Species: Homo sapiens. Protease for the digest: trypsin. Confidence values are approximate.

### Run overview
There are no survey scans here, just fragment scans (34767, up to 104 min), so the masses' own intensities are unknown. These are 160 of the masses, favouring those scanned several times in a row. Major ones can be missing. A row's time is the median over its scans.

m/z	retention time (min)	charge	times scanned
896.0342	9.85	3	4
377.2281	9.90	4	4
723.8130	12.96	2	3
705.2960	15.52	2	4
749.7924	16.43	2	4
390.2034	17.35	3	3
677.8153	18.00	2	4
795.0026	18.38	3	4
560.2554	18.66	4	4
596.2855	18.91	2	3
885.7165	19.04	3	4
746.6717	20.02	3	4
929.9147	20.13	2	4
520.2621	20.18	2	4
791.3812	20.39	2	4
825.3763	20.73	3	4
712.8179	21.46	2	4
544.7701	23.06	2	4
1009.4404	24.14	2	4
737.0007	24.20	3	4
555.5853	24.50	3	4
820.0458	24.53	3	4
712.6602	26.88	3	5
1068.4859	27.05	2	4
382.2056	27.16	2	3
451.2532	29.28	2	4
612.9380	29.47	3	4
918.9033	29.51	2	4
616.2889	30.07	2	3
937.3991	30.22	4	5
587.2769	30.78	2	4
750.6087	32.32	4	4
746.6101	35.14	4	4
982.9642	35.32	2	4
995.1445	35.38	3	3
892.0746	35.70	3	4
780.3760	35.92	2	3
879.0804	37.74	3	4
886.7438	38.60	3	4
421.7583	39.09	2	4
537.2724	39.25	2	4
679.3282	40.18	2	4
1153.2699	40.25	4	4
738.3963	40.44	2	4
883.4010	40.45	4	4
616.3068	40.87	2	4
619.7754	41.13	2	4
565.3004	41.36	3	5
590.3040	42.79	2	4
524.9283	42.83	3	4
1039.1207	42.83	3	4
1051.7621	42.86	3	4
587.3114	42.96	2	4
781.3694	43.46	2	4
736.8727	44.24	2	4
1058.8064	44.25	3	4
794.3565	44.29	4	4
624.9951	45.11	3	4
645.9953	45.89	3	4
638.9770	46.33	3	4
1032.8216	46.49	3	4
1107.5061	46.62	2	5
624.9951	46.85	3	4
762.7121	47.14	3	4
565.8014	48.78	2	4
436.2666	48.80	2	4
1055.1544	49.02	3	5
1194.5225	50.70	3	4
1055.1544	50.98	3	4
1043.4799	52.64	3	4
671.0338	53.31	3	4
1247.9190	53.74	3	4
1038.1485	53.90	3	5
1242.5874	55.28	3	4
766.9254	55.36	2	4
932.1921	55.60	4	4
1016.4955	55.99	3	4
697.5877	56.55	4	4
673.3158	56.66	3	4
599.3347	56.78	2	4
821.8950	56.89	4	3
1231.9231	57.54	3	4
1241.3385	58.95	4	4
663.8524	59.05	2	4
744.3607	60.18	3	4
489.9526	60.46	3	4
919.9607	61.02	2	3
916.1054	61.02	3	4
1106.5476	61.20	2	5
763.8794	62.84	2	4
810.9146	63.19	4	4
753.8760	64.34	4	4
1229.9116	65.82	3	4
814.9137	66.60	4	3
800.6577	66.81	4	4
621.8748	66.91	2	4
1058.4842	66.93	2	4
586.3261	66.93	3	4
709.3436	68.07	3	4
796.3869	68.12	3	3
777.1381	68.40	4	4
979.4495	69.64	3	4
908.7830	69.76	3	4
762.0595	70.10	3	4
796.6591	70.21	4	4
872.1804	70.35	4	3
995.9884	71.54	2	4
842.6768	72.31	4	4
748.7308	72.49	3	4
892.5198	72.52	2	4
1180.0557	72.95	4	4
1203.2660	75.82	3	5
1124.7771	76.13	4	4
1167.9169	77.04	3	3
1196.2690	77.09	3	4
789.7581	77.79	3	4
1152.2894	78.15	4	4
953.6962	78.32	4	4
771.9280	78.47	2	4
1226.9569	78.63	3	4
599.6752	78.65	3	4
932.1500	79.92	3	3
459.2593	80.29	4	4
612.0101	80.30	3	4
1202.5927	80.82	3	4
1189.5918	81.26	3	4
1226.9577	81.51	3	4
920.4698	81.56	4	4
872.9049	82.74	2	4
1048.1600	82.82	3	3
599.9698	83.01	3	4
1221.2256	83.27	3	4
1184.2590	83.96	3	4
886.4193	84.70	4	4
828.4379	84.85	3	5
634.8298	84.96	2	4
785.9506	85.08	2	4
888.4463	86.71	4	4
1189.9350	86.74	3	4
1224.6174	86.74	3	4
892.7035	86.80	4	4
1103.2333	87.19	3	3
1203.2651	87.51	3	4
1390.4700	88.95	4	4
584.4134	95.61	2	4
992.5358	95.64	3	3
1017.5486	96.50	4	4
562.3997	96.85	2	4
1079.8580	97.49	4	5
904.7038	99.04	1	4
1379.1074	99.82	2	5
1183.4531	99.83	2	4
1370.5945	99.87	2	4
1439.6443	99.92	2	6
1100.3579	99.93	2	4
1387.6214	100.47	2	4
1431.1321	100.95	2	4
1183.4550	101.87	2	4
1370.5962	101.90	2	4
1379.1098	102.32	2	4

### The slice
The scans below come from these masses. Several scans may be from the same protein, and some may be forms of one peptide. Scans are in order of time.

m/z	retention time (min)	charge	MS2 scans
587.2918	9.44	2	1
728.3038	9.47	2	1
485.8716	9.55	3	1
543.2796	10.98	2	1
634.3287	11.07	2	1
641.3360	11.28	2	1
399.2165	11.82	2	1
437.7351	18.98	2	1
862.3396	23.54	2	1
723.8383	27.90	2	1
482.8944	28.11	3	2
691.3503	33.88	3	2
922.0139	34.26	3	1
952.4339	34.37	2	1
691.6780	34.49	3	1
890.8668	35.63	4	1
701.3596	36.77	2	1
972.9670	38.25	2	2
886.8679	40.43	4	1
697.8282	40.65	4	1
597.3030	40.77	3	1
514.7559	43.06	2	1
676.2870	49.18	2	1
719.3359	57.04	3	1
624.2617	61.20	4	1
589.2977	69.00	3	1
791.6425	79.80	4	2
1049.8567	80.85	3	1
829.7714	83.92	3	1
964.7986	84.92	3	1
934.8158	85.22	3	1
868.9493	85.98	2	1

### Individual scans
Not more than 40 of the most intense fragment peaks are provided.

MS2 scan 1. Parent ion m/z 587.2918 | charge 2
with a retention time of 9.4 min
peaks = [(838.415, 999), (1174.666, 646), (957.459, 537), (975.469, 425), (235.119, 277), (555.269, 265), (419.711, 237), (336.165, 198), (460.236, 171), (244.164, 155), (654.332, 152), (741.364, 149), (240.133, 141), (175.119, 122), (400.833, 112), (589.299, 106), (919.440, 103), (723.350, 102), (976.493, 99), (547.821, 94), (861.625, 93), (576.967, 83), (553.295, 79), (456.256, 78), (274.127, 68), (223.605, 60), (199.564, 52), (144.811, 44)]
Peak assignments: 175.119 [y1+ +R], 654.332 [y6+], 741.364 [y7+ +S], 838.415 [y8+ +P], 419.711 [y8++], 975.469 [y9+ +H], 336.165 [b3+ +TPH], 723.350 [y7-H2O+], 957.459 [y9-H2O+], 235.119 [internal-PH]
Leading candidate: TPHPSPAHSSR
Chance of being right: 99%

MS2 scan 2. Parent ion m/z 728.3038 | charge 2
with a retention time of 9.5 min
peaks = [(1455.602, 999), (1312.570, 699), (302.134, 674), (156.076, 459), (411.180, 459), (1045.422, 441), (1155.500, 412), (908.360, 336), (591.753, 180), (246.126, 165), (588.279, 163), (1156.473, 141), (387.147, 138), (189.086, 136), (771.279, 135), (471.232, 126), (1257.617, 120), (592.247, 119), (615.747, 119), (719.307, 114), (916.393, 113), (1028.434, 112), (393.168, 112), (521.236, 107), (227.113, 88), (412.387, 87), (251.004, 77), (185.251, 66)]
Peak assignments: 156.076 [y1+ +H], 227.113 [y2+ +A], 387.147 [y3+ +C[Carbamidomethyl]], 908.360 [y8+], 1045.422 [y9+ +H], 591.753 [y10++ +H], 411.180 [b3+ +C[Carbamidomethyl]LH], 393.168 [b3-H2O+], 246.126 [a2+], 719.307 [precursor-H2O++], 1455.602 [precursor+]
Leading candidate: C[Carbamidomethyl]LHHTEGPHC[Carbamidomethyl]AH
Chance of being right: 99%

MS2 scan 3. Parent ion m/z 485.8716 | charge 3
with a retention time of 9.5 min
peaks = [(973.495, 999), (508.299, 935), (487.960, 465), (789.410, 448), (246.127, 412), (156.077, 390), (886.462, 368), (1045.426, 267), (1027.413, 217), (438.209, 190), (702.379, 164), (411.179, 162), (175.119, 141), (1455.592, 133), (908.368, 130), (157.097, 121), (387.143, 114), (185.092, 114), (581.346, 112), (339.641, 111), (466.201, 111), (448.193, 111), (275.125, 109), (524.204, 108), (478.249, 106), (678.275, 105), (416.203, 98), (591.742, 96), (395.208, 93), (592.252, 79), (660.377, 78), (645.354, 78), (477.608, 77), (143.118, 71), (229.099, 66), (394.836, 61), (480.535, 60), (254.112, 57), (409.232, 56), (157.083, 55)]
Same neutral mass as scan 2, in a different charge state and at about the same time. Shared peaks include that scan's b3+, y1+, y3+, y8+, y9+ and y10++.
Peak assignments: 156.077 [y1+ +H], 387.143 [y3+ +C[Carbamidomethyl]A], 524.204 [y4+ +H], 678.275 [y6+ +GP], 339.641 [y6++], 908.368 [y8+ +TE], 1045.426 [y9+ +H], 591.742 [y10++ +H], 411.179 [b3+ +C[Carbamidomethyl]LH], 1027.413 [y9-H2O+], 246.127 [a2+], 1455.592 [precursor+]
Leading candidate: C[Carbamidomethyl]LHHTEGPHC[Carbamidomethyl]AH
Chance of being right: 99%

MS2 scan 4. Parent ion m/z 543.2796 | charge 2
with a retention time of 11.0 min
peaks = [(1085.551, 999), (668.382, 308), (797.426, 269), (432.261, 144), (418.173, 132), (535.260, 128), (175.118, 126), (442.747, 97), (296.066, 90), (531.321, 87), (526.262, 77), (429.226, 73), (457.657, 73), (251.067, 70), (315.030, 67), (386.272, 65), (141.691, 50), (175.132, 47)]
Peak assignments: 175.118 [y1+ +R], 432.261 [y4+ +VGT], 531.321 [y5+ +V], 668.382 [y6+ +H], 797.426 [y7+ +E], 418.173 [b3+ +C[Carbamidomethyl]KE], 1085.551 [precursor+]
Leading candidate: C[Carbamidomethyl]KEHVVGTR
Chance of being right: 99%

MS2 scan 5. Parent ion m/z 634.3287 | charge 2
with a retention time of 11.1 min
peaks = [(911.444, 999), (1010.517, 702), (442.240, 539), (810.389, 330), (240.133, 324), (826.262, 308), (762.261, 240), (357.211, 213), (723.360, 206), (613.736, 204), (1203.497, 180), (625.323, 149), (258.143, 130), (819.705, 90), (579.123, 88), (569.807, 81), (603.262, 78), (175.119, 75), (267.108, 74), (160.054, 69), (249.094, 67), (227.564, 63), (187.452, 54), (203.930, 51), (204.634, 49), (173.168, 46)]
Peak assignments: 175.119 [y1+ +R], 723.360 [y7+], 810.389 [y8+ +S], 911.444 [y9+ +T], 1010.517 [y10+ +V], 569.807 [y11++ +K], 258.143 [b2+ +EK], 357.211 [b3+ +V], 240.133 [b2-H2O+], 625.323 [precursor-H2O++]
Leading candidate: EKVTSGSTTTTR
Chance of being right: 99%

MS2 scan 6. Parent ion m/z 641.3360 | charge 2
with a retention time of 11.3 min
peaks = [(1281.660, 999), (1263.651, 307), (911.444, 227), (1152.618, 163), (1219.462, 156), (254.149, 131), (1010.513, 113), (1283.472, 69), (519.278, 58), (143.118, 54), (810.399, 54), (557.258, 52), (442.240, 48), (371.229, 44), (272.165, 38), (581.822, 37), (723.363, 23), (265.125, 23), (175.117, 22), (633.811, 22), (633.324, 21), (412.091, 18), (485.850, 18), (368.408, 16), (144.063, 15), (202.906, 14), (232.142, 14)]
Against scan 5, the neutral mass is about 14.01 Da heavier. Recurring here: that scan's y1+, y7+, y8+, y9+ and y10+. Moved by the same mass: scan 5's b2+ to 272.165, b3+ to 371.229.
Peak assignments: 175.117 [y1+ +R], 723.363 [y7+], 810.399 [y8+ +S], 911.444 [y9+ +T], 1010.513 [y10+ +V], 1152.618 [y11+ +K[Methyl]], 272.165 [b2+ +EK[Methyl]], 371.229 [b3+ +V], 254.149 [b2-H2O+], 1281.660 [precursor+]
Leading candidate: EK[Methyl]VTSGSTTTTR
Chance of being right: 70%
Next best: E[Methyl]KVTSGSTTTTR - 20%
Localization is not certain.

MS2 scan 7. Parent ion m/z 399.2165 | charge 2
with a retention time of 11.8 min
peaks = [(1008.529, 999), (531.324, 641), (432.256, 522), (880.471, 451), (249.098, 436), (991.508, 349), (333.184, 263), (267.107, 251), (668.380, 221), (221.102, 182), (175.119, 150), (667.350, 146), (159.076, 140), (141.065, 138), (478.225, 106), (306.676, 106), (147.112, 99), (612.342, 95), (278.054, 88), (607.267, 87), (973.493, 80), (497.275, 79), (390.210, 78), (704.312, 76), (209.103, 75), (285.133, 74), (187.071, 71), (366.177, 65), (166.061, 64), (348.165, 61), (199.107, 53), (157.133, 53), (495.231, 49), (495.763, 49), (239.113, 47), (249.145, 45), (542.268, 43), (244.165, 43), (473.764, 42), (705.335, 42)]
Compared with scan 4, this peptide measures about 288.13 Da lighter. The peaks in common include scan 4's y1+, y4+, y5+ and y6+.
Peak assignments: 175.119 [y1+ +R], 333.184 [y3+ +GT], 432.256 [y4+ +V], 531.324 [y5+ +V], 668.380 [y6+ +H], 267.107 [b2+ +EH], 366.177 [b3+ +V], 249.098 [b2-H2O+], 348.165 [b3-H2O+], 239.113 [a2+], 390.210 [precursor-H2O++], 141.065 [internal-GT-H2O], 159.076 [internal-GT]
Leading candidate: EHVVGTR
Chance of being right: 99%

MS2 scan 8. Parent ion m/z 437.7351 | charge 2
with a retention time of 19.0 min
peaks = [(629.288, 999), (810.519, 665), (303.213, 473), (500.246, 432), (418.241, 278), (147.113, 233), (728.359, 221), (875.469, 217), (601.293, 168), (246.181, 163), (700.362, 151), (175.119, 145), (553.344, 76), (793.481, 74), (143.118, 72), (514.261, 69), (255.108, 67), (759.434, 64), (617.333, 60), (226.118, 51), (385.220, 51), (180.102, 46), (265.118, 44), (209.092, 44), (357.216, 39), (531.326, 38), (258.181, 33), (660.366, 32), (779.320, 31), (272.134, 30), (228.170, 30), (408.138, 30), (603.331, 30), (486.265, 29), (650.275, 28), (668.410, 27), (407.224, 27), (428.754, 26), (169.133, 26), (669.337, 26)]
Peak assignments: 147.113 [y1+ +K], 246.181 [y2+ +V], 603.331 [y5+ +LDE], 759.434 [y6+ +R], 272.134 [b2+ +DR], 385.220 [b3+ +L], 500.246 [b4+ +D], 629.288 [b5+ +E], 728.359 [b6+ +V], 228.170 [y2-H2O+], 357.216 [y3-H2O+], 255.108 [b2-NH3+], 601.293 [a5+], 700.362 [a6+], 514.261 [internal-RLDE]
Leading candidate: DRLDEVK
Chance of being right: 99%

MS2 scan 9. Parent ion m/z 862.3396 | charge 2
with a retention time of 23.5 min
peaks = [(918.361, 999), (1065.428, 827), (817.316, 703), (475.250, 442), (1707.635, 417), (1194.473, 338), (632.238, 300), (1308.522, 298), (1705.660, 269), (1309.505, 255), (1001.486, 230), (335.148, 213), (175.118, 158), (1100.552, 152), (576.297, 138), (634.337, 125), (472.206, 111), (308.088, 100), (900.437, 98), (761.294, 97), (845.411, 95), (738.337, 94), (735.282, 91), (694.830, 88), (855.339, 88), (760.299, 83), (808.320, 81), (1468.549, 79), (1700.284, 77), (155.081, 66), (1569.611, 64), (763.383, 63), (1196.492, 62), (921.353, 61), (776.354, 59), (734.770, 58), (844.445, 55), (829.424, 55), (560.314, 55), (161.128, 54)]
Peak assignments: 175.118 [y1+ +R], 335.148 [y2+ +C[Carbamidomethyl]], 472.206 [y3+ +H], 632.238 [y4+ +C[Carbamidomethyl]], 760.299 [y5+ +Q], 817.316 [y6+ +G], 918.361 [y7+ +T], 1065.428 [y8+ +F], 1194.473 [y9+ +E], 1308.522 [y10+ +N], 1468.549 [y11+ +C[Carbamidomethyl]], 734.770 [y11++], 1569.611 [y12+ +T], 155.081 [b2+ +GP]
Leading candidate: GPTC[Carbamidomethyl]NEFTGQC[Carbamidomethyl]HC[Carbamidomethyl]R
Chance of being right: 99%

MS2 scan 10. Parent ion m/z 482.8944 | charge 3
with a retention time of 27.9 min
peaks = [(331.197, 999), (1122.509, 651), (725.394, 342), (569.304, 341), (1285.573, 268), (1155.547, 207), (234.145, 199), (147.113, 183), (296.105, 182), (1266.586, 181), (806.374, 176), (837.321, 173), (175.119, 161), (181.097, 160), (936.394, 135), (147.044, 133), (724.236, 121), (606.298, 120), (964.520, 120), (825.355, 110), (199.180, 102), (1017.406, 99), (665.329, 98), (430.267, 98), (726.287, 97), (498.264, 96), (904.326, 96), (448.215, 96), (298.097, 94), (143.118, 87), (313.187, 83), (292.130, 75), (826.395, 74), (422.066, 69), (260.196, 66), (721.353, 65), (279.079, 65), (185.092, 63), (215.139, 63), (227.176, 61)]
Peak assignments: 147.113 [y1+ +K], 234.145 [y2+ +S], 331.197 [y3+ +P], 430.267 [y4+ +V], 498.264 [y9++], 1155.547 [y10+ +C[Carbamidomethyl]], 292.130 [b2+ +YQ], 904.326 [b7+], 1017.406 [b8+ +L], 313.187 [y3-H2O+], 1266.586 [y11-NH3+]
Leading candidate: YQC[Carbamidomethyl]HEEGLVPSK
Chance of being right: 99%

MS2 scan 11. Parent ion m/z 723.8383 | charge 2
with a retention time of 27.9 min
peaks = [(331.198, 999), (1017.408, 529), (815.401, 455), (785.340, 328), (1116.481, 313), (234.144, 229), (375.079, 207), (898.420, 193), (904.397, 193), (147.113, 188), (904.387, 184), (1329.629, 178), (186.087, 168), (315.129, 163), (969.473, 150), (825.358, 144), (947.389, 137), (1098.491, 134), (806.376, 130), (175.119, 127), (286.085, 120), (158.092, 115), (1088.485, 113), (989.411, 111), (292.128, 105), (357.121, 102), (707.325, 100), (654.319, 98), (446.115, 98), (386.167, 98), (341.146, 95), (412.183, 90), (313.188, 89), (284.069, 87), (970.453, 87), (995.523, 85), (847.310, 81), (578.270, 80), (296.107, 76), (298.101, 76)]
The same neutral mass as scan 10, in a different charge state and at about the same time. Shared peaks include that scan's b2+, b8+, y1+, y2+ and y3+.
Peak assignments: 147.113 [y1+ +K], 234.144 [y2+ +S], 331.198 [y3+ +P], 995.523 [y9+], 578.270 [y10++ +C[Carbamidomethyl]], 292.128 [b2+ +YQ], 847.310 [b6+], 1017.408 [b8+ +GL], 1116.481 [b9+ +V], 313.188 [y3-H2O+], 989.411 [a8+], 1088.485 [a9+]
Leading candidate: YQC[Carbamidomethyl]HEEGLVPSK
Chance of being right: 99%

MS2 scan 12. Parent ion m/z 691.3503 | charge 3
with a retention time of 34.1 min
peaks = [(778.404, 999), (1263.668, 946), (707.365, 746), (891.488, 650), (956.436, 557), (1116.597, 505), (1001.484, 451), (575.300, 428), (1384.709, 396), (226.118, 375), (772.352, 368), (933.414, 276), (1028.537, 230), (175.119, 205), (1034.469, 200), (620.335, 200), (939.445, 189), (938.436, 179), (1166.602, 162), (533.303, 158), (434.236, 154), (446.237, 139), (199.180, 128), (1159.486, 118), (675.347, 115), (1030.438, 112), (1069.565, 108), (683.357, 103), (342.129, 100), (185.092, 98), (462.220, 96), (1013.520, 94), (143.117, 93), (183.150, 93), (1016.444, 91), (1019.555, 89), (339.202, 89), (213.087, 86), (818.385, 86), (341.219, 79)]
Peak assignments: 175.119 [y1+ +R], 434.236 [y4+ +AST], 533.303 [y5+ +V], 620.335 [y6+ +S], 707.365 [y7+ +S], 778.404 [y8+ +A], 891.488 [y9+ +L], 1019.555 [y10+ +Q], 1116.597 [y11+ +P], 772.352 [b7+], 956.436 [b9+ +PS], 938.436 [b9-H2O+], 185.092 [internal-PS], 226.118 [internal-PQ], 339.202 [internal-PQL], 939.445 [b9-H2O+ 13C]
Leading candidate: KANNSQEPSPQLASSVASTR
Chance of being right: 99%

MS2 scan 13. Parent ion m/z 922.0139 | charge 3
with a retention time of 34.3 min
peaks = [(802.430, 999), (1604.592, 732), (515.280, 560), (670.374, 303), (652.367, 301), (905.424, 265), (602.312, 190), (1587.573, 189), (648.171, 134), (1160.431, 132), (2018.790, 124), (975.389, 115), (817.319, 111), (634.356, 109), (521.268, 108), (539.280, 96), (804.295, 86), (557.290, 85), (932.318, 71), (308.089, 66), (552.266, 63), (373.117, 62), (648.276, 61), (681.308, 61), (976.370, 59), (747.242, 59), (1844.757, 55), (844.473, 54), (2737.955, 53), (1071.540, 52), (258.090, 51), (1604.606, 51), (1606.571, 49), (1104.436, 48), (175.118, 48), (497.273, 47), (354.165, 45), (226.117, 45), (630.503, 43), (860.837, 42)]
Peak assignments: 175.118 [y1+ +R], 817.319 [y6+], 975.389 [y8+ +GT], 1104.436 [y9+ +E], 1604.606 [y13+], 258.090 [b2+ +PC[Carbamidomethyl]], 373.117 [b3+ +D], 648.171 [b5+ +C[Carbamidomethyl]D], 747.242 [b6+ +V], 932.318 [b9+ +GGA], 1160.431 [b11+ +LD], 1587.573 [y13-NH3+]
Leading candidate: PC[Carbamidomethyl]DC[Carbamidomethyl]DVGGALDPQC[Carbamidomethyl]DEGTGQC[Carbamidomethyl]HC[Carbamidomethyl]R
Chance of being right: 90%

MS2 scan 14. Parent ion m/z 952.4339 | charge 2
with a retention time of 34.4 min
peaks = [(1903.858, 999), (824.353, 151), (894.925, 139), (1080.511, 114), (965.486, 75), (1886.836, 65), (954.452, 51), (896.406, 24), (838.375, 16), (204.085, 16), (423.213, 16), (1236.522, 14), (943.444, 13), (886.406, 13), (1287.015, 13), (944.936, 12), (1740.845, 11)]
Peak assignments: 824.353 [y7+], 1236.522 [y11+], 838.375 [y14++ +PWR], 894.925 [y15++ +L], 965.486 [b8+], 1080.511 [b9+ +D], 886.406 [y15-NH3++], 943.444 [precursor-H2O++], 1903.858 [precursor+]
Leading candidate: DLPWRPAEDGHSHAC[Carbamidomethyl]R
Chance of being right: 90%

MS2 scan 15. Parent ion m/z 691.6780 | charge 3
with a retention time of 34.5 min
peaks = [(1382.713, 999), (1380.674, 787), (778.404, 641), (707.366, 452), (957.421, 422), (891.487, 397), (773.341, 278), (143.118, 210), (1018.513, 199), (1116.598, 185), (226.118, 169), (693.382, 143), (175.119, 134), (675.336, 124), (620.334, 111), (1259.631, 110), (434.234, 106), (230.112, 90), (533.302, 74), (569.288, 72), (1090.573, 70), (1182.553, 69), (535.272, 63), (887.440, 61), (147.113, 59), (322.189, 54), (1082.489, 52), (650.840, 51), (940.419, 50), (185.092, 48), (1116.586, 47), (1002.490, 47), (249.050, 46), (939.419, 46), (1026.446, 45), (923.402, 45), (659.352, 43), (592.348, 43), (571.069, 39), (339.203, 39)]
Peak assignments: 175.119 [y1+ +R], 434.234 [y4+ +AST], 533.302 [y5+ +V], 620.334 [y6+ +S], 707.366 [y7+ +S], 778.404 [y8+ +A], 891.487 [y9+ +L], 1116.598 [y11+ +PQ], 650.840 [y13++ +PS], 773.341 [b7+], 957.421 [b9+ +PS], 939.419 [b9-H2O+], 185.092 [internal-PS], 226.118 [internal-PQ], 339.203 [internal-PQL], 940.419 [b9-H2O+ 13C]
Leading candidate: KAN[Deamidated]NSQEPSPQLASSVASTR
Chance of being right: 40%
Next best: KANN[Deamidated]SQEPSPQLASSVASTR - 40%; KANNSQ[Deamidated]EPSPQLASSVASTR - 10%
Localization is not certain.

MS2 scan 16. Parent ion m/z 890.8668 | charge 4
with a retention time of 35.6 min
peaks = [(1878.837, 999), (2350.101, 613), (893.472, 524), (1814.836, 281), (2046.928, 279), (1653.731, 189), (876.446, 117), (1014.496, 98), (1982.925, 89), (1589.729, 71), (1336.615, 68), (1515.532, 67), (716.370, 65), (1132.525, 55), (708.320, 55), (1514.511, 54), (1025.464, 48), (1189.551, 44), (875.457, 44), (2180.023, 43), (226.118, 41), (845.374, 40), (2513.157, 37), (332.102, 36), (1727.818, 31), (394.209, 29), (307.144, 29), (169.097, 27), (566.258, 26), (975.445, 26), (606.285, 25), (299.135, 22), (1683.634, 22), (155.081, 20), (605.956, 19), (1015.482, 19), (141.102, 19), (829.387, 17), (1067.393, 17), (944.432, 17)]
Peak assignments: 307.144 [y2+ +C[Carbamidomethyl]K], 708.320 [y6+], 845.374 [y7+ +H], 944.432 [y8+ +V], 1653.731 [y15+], 1878.837 [y18+ +PGA], 975.445 [y19++ +A], 2046.928 [y20+ +P], 332.102 [b3+ +GNC[Carbamidomethyl]], 1067.393 [b9+], 1514.511 [b13+], 1589.729 [y15-CH4SO+], 1814.836 [y18-CH4SO+], 1982.925 [y20-CH4SO+], 141.102 [internal-AP-CO], 155.081 [internal-PG], 169.097 [internal-AP], 226.118 [internal-APG], 394.209 [internal-PAPGA]
Leading candidate: GNC[Carbamidomethyl]FC[Carbamidomethyl]YGHASEC[Carbamidomethyl]APAPGAPAHAEGM[Oxidation]VHGAC[Carbamidomethyl]IC[Carbamidomethyl]K
Chance of being right: 90%

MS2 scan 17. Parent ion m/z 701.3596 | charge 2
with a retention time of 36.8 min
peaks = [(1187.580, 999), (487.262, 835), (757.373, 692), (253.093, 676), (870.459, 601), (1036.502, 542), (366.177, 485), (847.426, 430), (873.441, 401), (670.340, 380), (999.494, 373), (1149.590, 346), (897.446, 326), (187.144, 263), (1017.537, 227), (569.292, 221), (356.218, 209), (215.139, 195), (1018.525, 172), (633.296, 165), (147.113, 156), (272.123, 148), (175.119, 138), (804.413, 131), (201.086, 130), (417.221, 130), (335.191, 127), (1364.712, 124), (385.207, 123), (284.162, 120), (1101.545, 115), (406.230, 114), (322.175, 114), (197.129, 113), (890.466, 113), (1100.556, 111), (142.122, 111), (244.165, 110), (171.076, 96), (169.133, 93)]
Peak assignments: no ion series assigned
Leading candidate: no peptide assigned

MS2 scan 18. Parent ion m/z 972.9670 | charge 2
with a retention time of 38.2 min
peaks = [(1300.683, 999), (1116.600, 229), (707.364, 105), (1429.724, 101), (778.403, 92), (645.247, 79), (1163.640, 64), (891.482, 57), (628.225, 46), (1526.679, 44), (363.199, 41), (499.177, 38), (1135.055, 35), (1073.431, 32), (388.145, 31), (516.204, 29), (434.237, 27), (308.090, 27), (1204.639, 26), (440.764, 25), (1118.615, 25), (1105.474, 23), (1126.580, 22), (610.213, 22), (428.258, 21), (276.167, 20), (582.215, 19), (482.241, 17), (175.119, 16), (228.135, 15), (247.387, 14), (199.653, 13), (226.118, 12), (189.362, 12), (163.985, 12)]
Compared with scan 12, the neutral mass is about 127.11 Da lighter. The peaks in common include scan 12's y1+, y4+, y7+, y8+, y9+ and y11+. Moved by the same mass: that scan's b7+ to 645.247 (b6+ here).
Peak assignments: 175.119 [y1+ +R], 276.167 [y2+ +T], 363.199 [y3+ +S], 434.237 [y4+ +A], 707.364 [y7+ +SSV], 778.403 [y8+ +A], 891.482 [y9+ +L], 1116.600 [y11+ +PQ], 1300.683 [y13+ +PS], 1429.724 [y14+ +E], 388.145 [b4+], 516.204 [b5+ +Q], 645.247 [b6+ +E], 499.177 [b5-NH3+], 628.225 [b6-NH3+], 226.118 [internal-PQ]
Leading candidate: AN[Deamidated]NSQEPSPQLASSVASTR
Chance of being right: 55%
Next best: ANN[Deamidated]SQEPSPQLASSVASTR - 40%
Localization is not certain.

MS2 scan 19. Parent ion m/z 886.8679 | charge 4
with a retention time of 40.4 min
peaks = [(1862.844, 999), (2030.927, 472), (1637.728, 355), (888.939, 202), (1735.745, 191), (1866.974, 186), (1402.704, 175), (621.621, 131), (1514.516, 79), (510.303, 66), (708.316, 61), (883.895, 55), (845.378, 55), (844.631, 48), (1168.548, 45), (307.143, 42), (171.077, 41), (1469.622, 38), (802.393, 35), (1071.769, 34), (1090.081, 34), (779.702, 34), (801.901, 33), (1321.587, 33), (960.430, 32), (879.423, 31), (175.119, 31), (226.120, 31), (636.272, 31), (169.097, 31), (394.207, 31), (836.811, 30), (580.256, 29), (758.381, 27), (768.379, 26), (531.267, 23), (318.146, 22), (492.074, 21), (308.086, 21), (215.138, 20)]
Relative to scan 16, the neutral mass is about 16.00 Da lighter. Recurring here: that scan's b13+, y2+, y6+ and y7+. Moved by the same mass: scan 16's y15+ to 1637.728, y18+ to 1862.844, y20+ to 2030.927.
Peak assignments: 307.143 [y2+ +C[Carbamidomethyl]K], 580.256 [y4+ +C[Carbamidomethyl]I], 708.316 [y6+ +GA], 845.378 [y7+ +H], 1637.728 [y15+], 1862.844 [y18+ +PGA], 621.621 [y18+++], 2030.927 [y20+ +PA], 1514.516 [b13+], 169.097 [internal-AP], 226.120 [internal-APG], 394.207 [internal-PAPGA], 531.267 [internal-PGAPAH]
Leading candidate: GNC[Carbamidomethyl]FC[Carbamidomethyl]YGHASEC[Carbamidomethyl]APAPGAPAHAEGMVHGAC[Carbamidomethyl]IC[Carbamidomethyl]K
Chance of being right: 90%

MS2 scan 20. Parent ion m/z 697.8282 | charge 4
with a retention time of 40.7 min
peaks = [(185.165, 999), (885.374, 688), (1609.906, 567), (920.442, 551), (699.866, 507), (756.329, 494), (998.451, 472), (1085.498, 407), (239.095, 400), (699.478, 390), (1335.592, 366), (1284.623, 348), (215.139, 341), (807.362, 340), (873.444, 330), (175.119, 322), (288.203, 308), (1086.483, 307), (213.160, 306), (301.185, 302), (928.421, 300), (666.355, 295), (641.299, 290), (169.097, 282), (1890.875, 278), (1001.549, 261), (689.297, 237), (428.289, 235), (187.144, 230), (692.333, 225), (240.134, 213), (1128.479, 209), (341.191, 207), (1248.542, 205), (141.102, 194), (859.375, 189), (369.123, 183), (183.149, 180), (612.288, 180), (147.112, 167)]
Peak assignments: 147.112 [y1+ +K], 341.191 [y3+ +HG], 641.299 [y6+ +GNE], 756.329 [y7+ +D], 885.374 [y8+ +E], 998.451 [y9+ +I], 1085.498 [y10+ +S], 1248.542 [y11+ +Y], 1335.592 [y12+ +S], 859.375 [y24+++], 213.160 [b2+ +VI], 185.165 [a2+]
Leading candidate: VIATDKDEGPNAEISYSIEDGNEHGK
Chance of being right: 90%

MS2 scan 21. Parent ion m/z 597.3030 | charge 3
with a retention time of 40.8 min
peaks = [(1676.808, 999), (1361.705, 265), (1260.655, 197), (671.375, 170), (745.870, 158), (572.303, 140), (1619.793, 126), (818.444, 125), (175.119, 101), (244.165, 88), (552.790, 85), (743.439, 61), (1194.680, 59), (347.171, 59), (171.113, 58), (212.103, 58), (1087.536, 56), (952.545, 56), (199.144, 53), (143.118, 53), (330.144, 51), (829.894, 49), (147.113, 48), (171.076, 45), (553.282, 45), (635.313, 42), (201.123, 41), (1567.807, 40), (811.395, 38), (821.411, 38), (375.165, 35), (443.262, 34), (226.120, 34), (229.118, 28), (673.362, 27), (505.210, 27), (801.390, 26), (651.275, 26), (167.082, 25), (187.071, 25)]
Peak assignments: 175.119 [y1+ +R], 552.790 [y9++], 1260.655 [y11+ +GV], 1361.705 [y12+ +T], 745.870 [y13++ +E], 1619.793 [y14+ +E], 1676.808 [y15+ +G], 171.113 [b2+ +IG], 1087.536 [y9-NH3+], 801.390 [y14-H2O++], 829.894 [y15-H2O++], 143.118 [a2+], 187.071 [internal-GE], 201.123 [internal-LD-CO], 229.118 [internal-LD]
Leading candidate: IGEETGVIETSDRLDR
Chance of being right: 90%

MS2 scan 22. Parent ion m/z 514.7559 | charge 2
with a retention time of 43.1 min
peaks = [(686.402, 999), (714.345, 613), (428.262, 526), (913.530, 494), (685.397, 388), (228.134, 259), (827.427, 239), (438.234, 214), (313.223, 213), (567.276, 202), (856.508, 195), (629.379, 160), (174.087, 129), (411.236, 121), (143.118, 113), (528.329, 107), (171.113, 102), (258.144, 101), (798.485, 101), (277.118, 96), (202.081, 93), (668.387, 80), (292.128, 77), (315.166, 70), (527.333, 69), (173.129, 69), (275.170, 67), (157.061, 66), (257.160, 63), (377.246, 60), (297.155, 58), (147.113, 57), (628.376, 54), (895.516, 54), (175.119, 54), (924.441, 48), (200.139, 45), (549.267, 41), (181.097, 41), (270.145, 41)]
Peak assignments: 147.113 [y1+ +K], 275.170 [y2+ +Q], 438.234 [y3+ +Y], 567.276 [y4+ +E], 714.345 [y5+ +F], 827.427 [y6+ +L], 202.081 [b2+ +NS], 315.166 [b3+ +L], 257.160 [y2-H2O+], 258.144 [y2-NH3+], 549.267 [y4-H2O+], 297.155 [b3-H2O+], 174.087 [a2+]
Leading candidate: NSLFEYQK
Chance of being right: 99%

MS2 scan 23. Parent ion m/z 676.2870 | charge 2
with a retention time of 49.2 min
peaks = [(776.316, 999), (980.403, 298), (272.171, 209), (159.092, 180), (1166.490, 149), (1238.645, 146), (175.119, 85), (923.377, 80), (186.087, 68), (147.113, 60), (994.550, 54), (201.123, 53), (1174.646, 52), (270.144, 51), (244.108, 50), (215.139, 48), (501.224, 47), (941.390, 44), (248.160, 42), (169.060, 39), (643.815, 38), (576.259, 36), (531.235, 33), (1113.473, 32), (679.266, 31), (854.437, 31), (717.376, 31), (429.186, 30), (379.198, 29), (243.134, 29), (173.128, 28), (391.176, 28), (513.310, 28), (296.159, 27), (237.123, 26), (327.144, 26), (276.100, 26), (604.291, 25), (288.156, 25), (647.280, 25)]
Peak assignments: 276.100 [y2+ +PC[Carbamidomethyl]], 679.266 [y5+ +SC[Carbamidomethyl]R], 776.316 [y6+ +P], 923.377 [y7+ +F], 980.403 [y8+ +G], 1166.490 [y9+ +W], 186.087 [b2+ +GQ], 429.186 [b4+ +WG], 576.259 [b5+ +F], 169.060 [b2-NH3+], 244.108 [internal-WG], 391.176 [internal-WGF], 501.224 [internal-PSC[Carbamidomethyl]R], 159.092 [Imm-W]
Leading candidate: GQWGFPSC[Carbamidomethyl]RPC[Carbamidomethyl]
Chance of being right: 99%

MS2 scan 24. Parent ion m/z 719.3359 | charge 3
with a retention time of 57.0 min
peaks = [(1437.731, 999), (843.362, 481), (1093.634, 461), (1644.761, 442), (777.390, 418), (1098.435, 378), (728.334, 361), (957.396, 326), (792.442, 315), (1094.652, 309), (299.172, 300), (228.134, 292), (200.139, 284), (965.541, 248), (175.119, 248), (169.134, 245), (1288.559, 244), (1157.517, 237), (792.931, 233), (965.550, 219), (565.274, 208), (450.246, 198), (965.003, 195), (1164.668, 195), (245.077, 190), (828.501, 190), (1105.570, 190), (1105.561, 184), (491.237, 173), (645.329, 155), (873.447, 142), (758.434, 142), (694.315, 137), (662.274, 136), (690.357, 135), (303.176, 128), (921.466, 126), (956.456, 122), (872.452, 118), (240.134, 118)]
Peak assignments: 175.119 [y1+ +R], 662.274 [y5+], 957.396 [y8+ +SAH], 1157.517 [y10+ +TV], 1288.559 [y11+ +M], 694.315 [y12++ +V], 1644.761 [y15+ +GSL], 956.456 [y18++ +APV], 245.077 [b2+ +ED]
Leading candidate: EDAPVGSLVMTVSAHDE[Carbamidomethyl]DAR
Chance of being right: 15%
Next best: EDAPVGSLVMTVSAHDED[Carbamidomethyl]AR - 5%; EDAPVGSLVMTVSAHD[Carbamidomethyl]EDAR - 5%
Localization is not certain.

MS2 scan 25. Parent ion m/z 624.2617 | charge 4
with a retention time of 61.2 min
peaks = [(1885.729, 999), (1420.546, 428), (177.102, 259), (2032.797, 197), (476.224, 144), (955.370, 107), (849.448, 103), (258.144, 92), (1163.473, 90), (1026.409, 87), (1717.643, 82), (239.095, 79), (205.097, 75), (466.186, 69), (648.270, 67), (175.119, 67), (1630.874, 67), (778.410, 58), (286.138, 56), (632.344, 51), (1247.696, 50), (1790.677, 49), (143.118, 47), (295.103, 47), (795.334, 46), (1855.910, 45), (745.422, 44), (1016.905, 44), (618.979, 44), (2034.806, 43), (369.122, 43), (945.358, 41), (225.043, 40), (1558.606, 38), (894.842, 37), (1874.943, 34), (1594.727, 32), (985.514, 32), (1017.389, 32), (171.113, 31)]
Peak assignments: 175.119 [y1+ +R], 476.224 [y3+ +WD], 648.270 [y5+ +GD], 795.334 [y6+ +F], 955.370 [y7+ +C[Carbamidomethyl]], 1026.409 [y8+ +A], 1163.473 [y9+ +H], 1420.546 [y11+ +PC[Carbamidomethyl]], 1717.643 [y13+ +C[Carbamidomethyl]H], 894.842 [y14++ +A], 1885.729 [y15+ +P], 2032.797 [y16+ +F], 1016.905 [y16++], 205.097 [b2+ +GF], 177.102 [a2+], 143.118 [internal-GI-CO], 171.113 [internal-GI], 258.144 [internal-SGI], 466.186 [internal-PAC[Carbamidomethyl]H]
Leading candidate: GFSGIFPAC[Carbamidomethyl]HPC[Carbamidomethyl]HAC[Carbamidomethyl]FGDWDR
Chance of being right: 99%

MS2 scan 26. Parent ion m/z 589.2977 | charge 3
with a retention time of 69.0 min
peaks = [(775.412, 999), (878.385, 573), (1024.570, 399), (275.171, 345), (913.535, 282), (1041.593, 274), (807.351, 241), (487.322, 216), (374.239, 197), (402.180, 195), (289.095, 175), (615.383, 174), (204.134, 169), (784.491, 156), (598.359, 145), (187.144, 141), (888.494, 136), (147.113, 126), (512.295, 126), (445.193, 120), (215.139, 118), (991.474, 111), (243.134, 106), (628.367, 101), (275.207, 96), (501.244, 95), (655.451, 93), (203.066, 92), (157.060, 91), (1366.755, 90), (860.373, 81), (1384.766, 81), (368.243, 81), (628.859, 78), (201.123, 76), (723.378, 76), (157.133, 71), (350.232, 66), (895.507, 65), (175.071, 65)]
Peak assignments: 147.113 [y1+ +K], 204.134 [y2+ +G], 275.171 [y3+ +A], 374.239 [y4+ +V], 487.322 [y5+ +L], 615.383 [y6+ +Q], 775.412 [y7+ +C[Carbamidomethyl]], 888.494 [y8+ +I], 807.351 [b7+], 878.385 [b8+ +A], 991.474 [b9+ +I], 598.359 [y6-NH3+], 860.373 [b8-H2O+], 289.095 [internal-C[Carbamidomethyl]Q], 402.180 [internal-IC[Carbamidomethyl]Q]
Leading candidate: SKEEAFDAIC[Carbamidomethyl]QLVAGK
Chance of being right: 99%

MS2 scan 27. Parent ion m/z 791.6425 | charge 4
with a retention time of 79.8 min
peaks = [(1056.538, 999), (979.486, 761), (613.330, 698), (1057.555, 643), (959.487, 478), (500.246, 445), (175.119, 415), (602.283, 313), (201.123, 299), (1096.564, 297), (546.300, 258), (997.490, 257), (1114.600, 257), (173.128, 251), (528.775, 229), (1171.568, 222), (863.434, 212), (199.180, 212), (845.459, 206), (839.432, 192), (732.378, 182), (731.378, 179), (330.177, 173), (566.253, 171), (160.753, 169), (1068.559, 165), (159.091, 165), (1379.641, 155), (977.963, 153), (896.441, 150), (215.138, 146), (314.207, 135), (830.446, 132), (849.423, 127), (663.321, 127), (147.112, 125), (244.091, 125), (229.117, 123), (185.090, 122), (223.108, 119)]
Peak assignments: 175.119 [y1+ +R], 546.300 [y5+], 731.378 [y7+ +GQ], 959.487 [y9+ +DL], 1056.538 [y10+ +P], 528.775 [y10++], 1171.568 [y11+ +D], 977.963 [y17++], 500.246 [b4+], 613.330 [b5+ +L], 839.432 [b7+ +PE], 896.441 [b8+ +G], 997.490 [b9+ +T], 1096.564 [b10+ +V], 979.486 [b9-H2O+], 173.128 [internal-TV-CO], 201.123 [internal-TV], 229.117 [internal-DL], 314.207 [internal-TVI], 159.091 [Imm-W]
Leading candidate: VREDLPEGTVIM[Oxidation]WLEAHDPDLGQSGQVR
Chance of being right: 98%

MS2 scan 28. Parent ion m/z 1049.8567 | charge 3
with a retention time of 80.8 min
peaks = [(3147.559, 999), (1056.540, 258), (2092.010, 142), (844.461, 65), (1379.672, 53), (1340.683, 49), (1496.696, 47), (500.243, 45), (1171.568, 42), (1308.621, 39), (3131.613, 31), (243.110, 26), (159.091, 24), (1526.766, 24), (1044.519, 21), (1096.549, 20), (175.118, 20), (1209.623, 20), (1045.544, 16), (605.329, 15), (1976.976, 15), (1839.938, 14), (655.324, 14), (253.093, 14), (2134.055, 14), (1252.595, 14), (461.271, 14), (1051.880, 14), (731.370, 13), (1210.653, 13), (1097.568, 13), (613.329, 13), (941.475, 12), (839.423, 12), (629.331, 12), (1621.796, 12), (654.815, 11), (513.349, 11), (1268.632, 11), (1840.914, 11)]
Compared with scan 27, this peptide measures about 15.99 Da lighter. Recurring here: scan 27's b4+, b5+, b7+, b10+, y1+, y7+, y10+ and y11+.
Peak assignments: 175.118 [y1+ +R], 731.370 [y7+], 844.461 [y8+ +L], 1056.540 [y10+ +PD], 1171.568 [y11+ +D], 1308.621 [y12+ +H], 654.815 [y12++], 1379.672 [y13+ +A], 1621.796 [y15+ +LE], 500.243 [b4+], 613.329 [b5+ +L], 839.423 [b7+ +PE], 1096.549 [b10+ +GTV], 605.329 [b11++ +I], 1340.683 [b12+ +M], 1526.766 [b13+ +W], 1839.938 [b16+ +LEA], 1976.976 [b17+ +H], 2092.010 [b18+ +D], 941.475 [y9-H2O+], 2134.055 [y19-NH3+], 3147.559 [precursor+], 253.093 [internal-HD], 159.091 [Imm-W]
Leading candidate: VREDLPEGTVIMWLEAHDPDLGQSGQVR
Chance of being right: 99%

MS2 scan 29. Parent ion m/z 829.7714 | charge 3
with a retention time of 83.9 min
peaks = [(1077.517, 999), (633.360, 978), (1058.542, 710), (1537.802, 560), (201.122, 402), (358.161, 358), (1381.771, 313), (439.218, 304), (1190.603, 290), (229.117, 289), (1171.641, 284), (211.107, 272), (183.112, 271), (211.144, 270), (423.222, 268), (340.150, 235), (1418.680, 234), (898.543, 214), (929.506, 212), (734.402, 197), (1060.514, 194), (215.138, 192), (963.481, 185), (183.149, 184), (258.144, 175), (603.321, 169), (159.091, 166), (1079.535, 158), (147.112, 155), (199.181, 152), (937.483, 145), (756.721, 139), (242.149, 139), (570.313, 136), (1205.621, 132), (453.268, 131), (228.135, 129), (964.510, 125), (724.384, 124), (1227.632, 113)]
Peak assignments: 147.112 [y1+ +K], 423.222 [y3+ +FE], 633.360 [y5+ +PL], 734.402 [y6+ +T], 963.481 [y8+ +DN], 1077.517 [y9+ +N], 1190.603 [y10+ +L], 1418.680 [y12+ +NN], 229.117 [b2+ +EV], 358.161 [b3+ +E], 570.313 [b5+ +VL], 258.144 [y2-H2O+], 211.107 [b2-H2O+], 340.150 [b3-H2O+], 439.218 [b4-H2O+], 724.384 [b7-H2O+], 201.122 [a2+], 183.149 [internal-PL-CO], 211.144 [internal-PL], 215.138 [internal-TI], 228.135 [internal-LN]
Leading candidate: EVEVLATITLNNLNDNTPLFEK
Chance of being right: 99%

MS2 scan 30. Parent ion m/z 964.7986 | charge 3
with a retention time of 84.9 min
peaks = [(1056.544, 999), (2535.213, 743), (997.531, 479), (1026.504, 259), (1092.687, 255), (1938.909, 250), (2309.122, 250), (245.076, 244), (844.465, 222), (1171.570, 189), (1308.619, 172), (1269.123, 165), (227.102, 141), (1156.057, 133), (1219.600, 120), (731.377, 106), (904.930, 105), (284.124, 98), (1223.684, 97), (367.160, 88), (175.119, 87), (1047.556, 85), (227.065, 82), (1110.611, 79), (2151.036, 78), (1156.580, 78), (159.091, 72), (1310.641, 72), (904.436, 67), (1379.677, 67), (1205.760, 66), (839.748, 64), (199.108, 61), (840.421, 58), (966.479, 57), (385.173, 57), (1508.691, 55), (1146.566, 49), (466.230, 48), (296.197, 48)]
Relative to scan 28, the neutral mass is about 255.17 Da lighter. The peaks in common include that scan's y1+, y7+, y8+, y10+, y11+, y12+ and y13+. Shifted by that mass: that scan's b4+ to 245.076 (b2+ here).
Peak assignments: 175.119 [y1+ +R], 731.377 [y7+], 844.465 [y8+ +L], 1056.544 [y10+ +PD], 1171.570 [y11+ +D], 1308.619 [y12+ +H], 1379.677 [y13+ +A], 1508.691 [y14+ +E], 904.436 [y16++ +WL], 1938.909 [y17+ +M], 1026.504 [y18++ +I], 2151.036 [y19+ +V], 2309.122 [y21+ +GT], 1219.600 [y22++ +E], 2535.213 [y23+ +P], 245.076 [b2+ +ED], 1146.566 [y21-NH3++], 227.065 [b2-H2O+], 199.108 [internal-PE-CO], 227.102 [internal-PE], 284.124 [internal-PEG], 385.173 [internal-PEGT], 159.091 [Imm-W], 904.930 [y16++ 13C]
Leading candidate: EDLPEGTVIMWLEAHDPDLGQSGQVR
Chance of being right: 99%

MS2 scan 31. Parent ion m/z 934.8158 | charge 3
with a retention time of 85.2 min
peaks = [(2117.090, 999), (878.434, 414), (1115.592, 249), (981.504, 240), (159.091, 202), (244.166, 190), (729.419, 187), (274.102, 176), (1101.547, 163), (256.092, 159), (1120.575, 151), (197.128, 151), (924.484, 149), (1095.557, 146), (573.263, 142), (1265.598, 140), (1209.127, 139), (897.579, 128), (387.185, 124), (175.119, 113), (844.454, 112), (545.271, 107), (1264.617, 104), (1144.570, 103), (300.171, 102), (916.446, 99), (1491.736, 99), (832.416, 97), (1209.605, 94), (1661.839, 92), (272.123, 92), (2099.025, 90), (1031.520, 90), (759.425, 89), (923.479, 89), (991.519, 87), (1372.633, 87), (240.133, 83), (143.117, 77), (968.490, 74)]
Peak assignments: 244.166 [y2+ +PK], 729.419 [y6+], 844.454 [y7+ +N[Deamidated]], 1101.547 [y9+ +EQ], 1264.617 [y10+ +Y], 1491.736 [y12+ +NI], 1661.839 [y14+ +GL], 923.479 [y16++ +AL], 2117.090 [y19+ +GVD], 1115.592 [y20++ +L], 274.102 [b3+ +GSE], 387.185 [b4+ +L], 573.263 [b5+ +W], 2099.025 [y19-H2O+], 256.092 [b3-H2O+], 545.271 [a5+], 272.123 [internal-GVD], 300.171 [internal-LW], 159.091 [Imm-W]
Leading candidate: GSELWLGVDALGLNIYEQN[Deamidated]DRLTPK
Chance of being right: 98%

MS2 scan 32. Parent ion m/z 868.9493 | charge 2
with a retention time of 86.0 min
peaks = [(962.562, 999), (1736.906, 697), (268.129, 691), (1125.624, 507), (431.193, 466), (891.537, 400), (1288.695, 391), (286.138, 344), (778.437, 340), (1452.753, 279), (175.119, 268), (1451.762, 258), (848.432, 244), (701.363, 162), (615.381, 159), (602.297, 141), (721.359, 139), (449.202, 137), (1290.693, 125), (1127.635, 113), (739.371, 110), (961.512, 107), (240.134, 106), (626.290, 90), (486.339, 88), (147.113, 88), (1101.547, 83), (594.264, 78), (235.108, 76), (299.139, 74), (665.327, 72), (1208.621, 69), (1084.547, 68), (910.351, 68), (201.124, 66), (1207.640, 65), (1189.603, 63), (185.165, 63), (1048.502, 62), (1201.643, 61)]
Peak assignments: 175.119 [y1+ +R], 486.339 [y4+ +LVV], 615.381 [y5+ +E], 778.437 [y6+ +Y], 891.537 [y7+ +L], 962.562 [y8+ +A], 1125.624 [y9+ +Y], 1288.695 [y10+ +Y], 1451.762 [y11+ +Y], 286.138 [b2+ +EK[Formyl]], 449.202 [b3+ +Y], 626.290 [b9++], 268.129 [b2-H2O+], 431.193 [b3-H2O+], 594.264 [b4-H2O+], 235.108 [internal-YA], 1452.753 [y11+ 13C]
Leading candidate: EK[Formyl]YYYALYELVVR
Chance of being right: 85%
Next best: [Formyl]-EKYYYALYELVVR - 5%
Localization is not certain.

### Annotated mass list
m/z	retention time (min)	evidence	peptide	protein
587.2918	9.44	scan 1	TPHPSPAHSSR	RIPOR1
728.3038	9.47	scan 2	C[Carbamidomethyl]LHHTEGPHC[Carbamidomethyl]AH	LAMB2
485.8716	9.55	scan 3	C[Carbamidomethyl]LHHTEGPHC[Carbamidomethyl]AH	LAMB2
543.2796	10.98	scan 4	C[Carbamidomethyl]KEHVVGTR	LAMB2
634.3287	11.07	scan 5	EKVTSGSTTTTR	FGA
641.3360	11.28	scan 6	EK[Methyl]VTSGSTTTTR (site uncertain)	FGA
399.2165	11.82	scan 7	EHVVGTR	LAMB2
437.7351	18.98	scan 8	DRLDEVK	APOE
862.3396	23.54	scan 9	GPTC[Carbamidomethyl]NEFTGQC[Carbamidomethyl]HC[Carbamidomethyl]R	LAMB2
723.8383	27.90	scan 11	YQC[Carbamidomethyl]HEEGLVPSK	LAMB2
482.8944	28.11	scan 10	YQC[Carbamidomethyl]HEEGLVPSK	LAMB2
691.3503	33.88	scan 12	KANNSQEPSPQLASSVASTR	PDLIM5
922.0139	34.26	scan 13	PC[Carbamidomethyl]DC[Carbamidomethyl]DVGGALDPQC[Carbamidomethyl]DEGTGQC[Carbamidomethyl]HC[Carbamidomethyl]R	LAMB2
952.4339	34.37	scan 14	DLPWRPAEDGHSHAC[Carbamidomethyl]R	LAMB2
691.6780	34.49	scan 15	KAN[Deamidated]NSQEPSPQLASSVASTR (site uncertain)	PDLIM5
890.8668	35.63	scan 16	GNC[Carbamidomethyl]FC[Carbamidomethyl]YGHASEC[Carbamidomethyl]APAPGAPAHAEGM[Oxidation]VHGAC[Carbamidomethyl]IC[Carbamidomethyl]K	LAMB2
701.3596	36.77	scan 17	no label	-
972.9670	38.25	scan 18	AN[Deamidated]NSQEPSPQLASSVASTR (site uncertain)	PDLIM5
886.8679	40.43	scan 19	GNC[Carbamidomethyl]FC[Carbamidomethyl]YGHASEC[Carbamidomethyl]APAPGAPAHAEGMVHGAC[Carbamidomethyl]IC[Carbamidomethyl]K	LAMB2
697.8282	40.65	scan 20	VIATDKDEGPNAEISYSIEDGNEHGK	FAT1
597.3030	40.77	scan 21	IGEETGVIETSDRLDR	FAT1
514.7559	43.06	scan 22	NSLFEYQK	FGA
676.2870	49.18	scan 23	GQWGFPSC[Carbamidomethyl]RPC[Carbamidomethyl]	LAMB2
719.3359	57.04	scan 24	EDAPVGSLVMTVSAHDE[Carbamidomethyl]DAR (only a guess)	FAT1, if the peptide is right
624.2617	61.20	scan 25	GFSGIFPAC[Carbamidomethyl]HPC[Carbamidomethyl]HAC[Carbamidomethyl]FGDWDR	LAMB2
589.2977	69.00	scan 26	SKEEAFDAIC[Carbamidomethyl]QLVAGK	TPPP3
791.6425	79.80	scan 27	VREDLPEGTVIM[Oxidation]WLEAHDPDLGQSGQVR	FAT1
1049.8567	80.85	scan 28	VREDLPEGTVIMWLEAHDPDLGQSGQVR	FAT1
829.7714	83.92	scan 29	EVEVLATITLNNLNDNTPLFEK	FAT1
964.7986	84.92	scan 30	EDLPEGTVIMWLEAHDPDLGQSGQVR	FAT1
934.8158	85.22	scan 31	GSELWLGVDALGLNIYEQN[Deamidated]DRLTPK	MSN
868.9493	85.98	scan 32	EK[Formyl]YYYALYELVVR (site uncertain)	LAMB2

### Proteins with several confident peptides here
- Scans 2, 3, 4, 7, 9, 10, 11, 13, 14, 16, 19, 23, 25 and 32: 11 peptides of Laminin subunit beta-2 (LAMB2, P55268). These scans cover residues 268-313, 330-345, 440-448, 521-544, 747-758, 867-877, 1010-1021, 1104-1117 and 1179-1199 of its 1798 residues.
- Scans 5, 6 and 22: 2 peptides of Fibrinogen alpha chain (FGA, P02671). These scans cover residues 90-97 and 447-458 of its 866 residues.
- Scans 12, 15 and 18: 2 peptides of PDZ and LIM domain protein 5 (PDLIM5, Q96HC4). These scans cover residues 305-324 of its 596 residues.
- Scans 20, 21, 27, 28, 29 and 30: 5 peptides of Protocadherin Fat 1 (FAT1, Q14517). These scans cover residues 550-571, 936-963, 1084-1099 and 1274-1299 of its 4588 residues. Scan 24 may belong here too.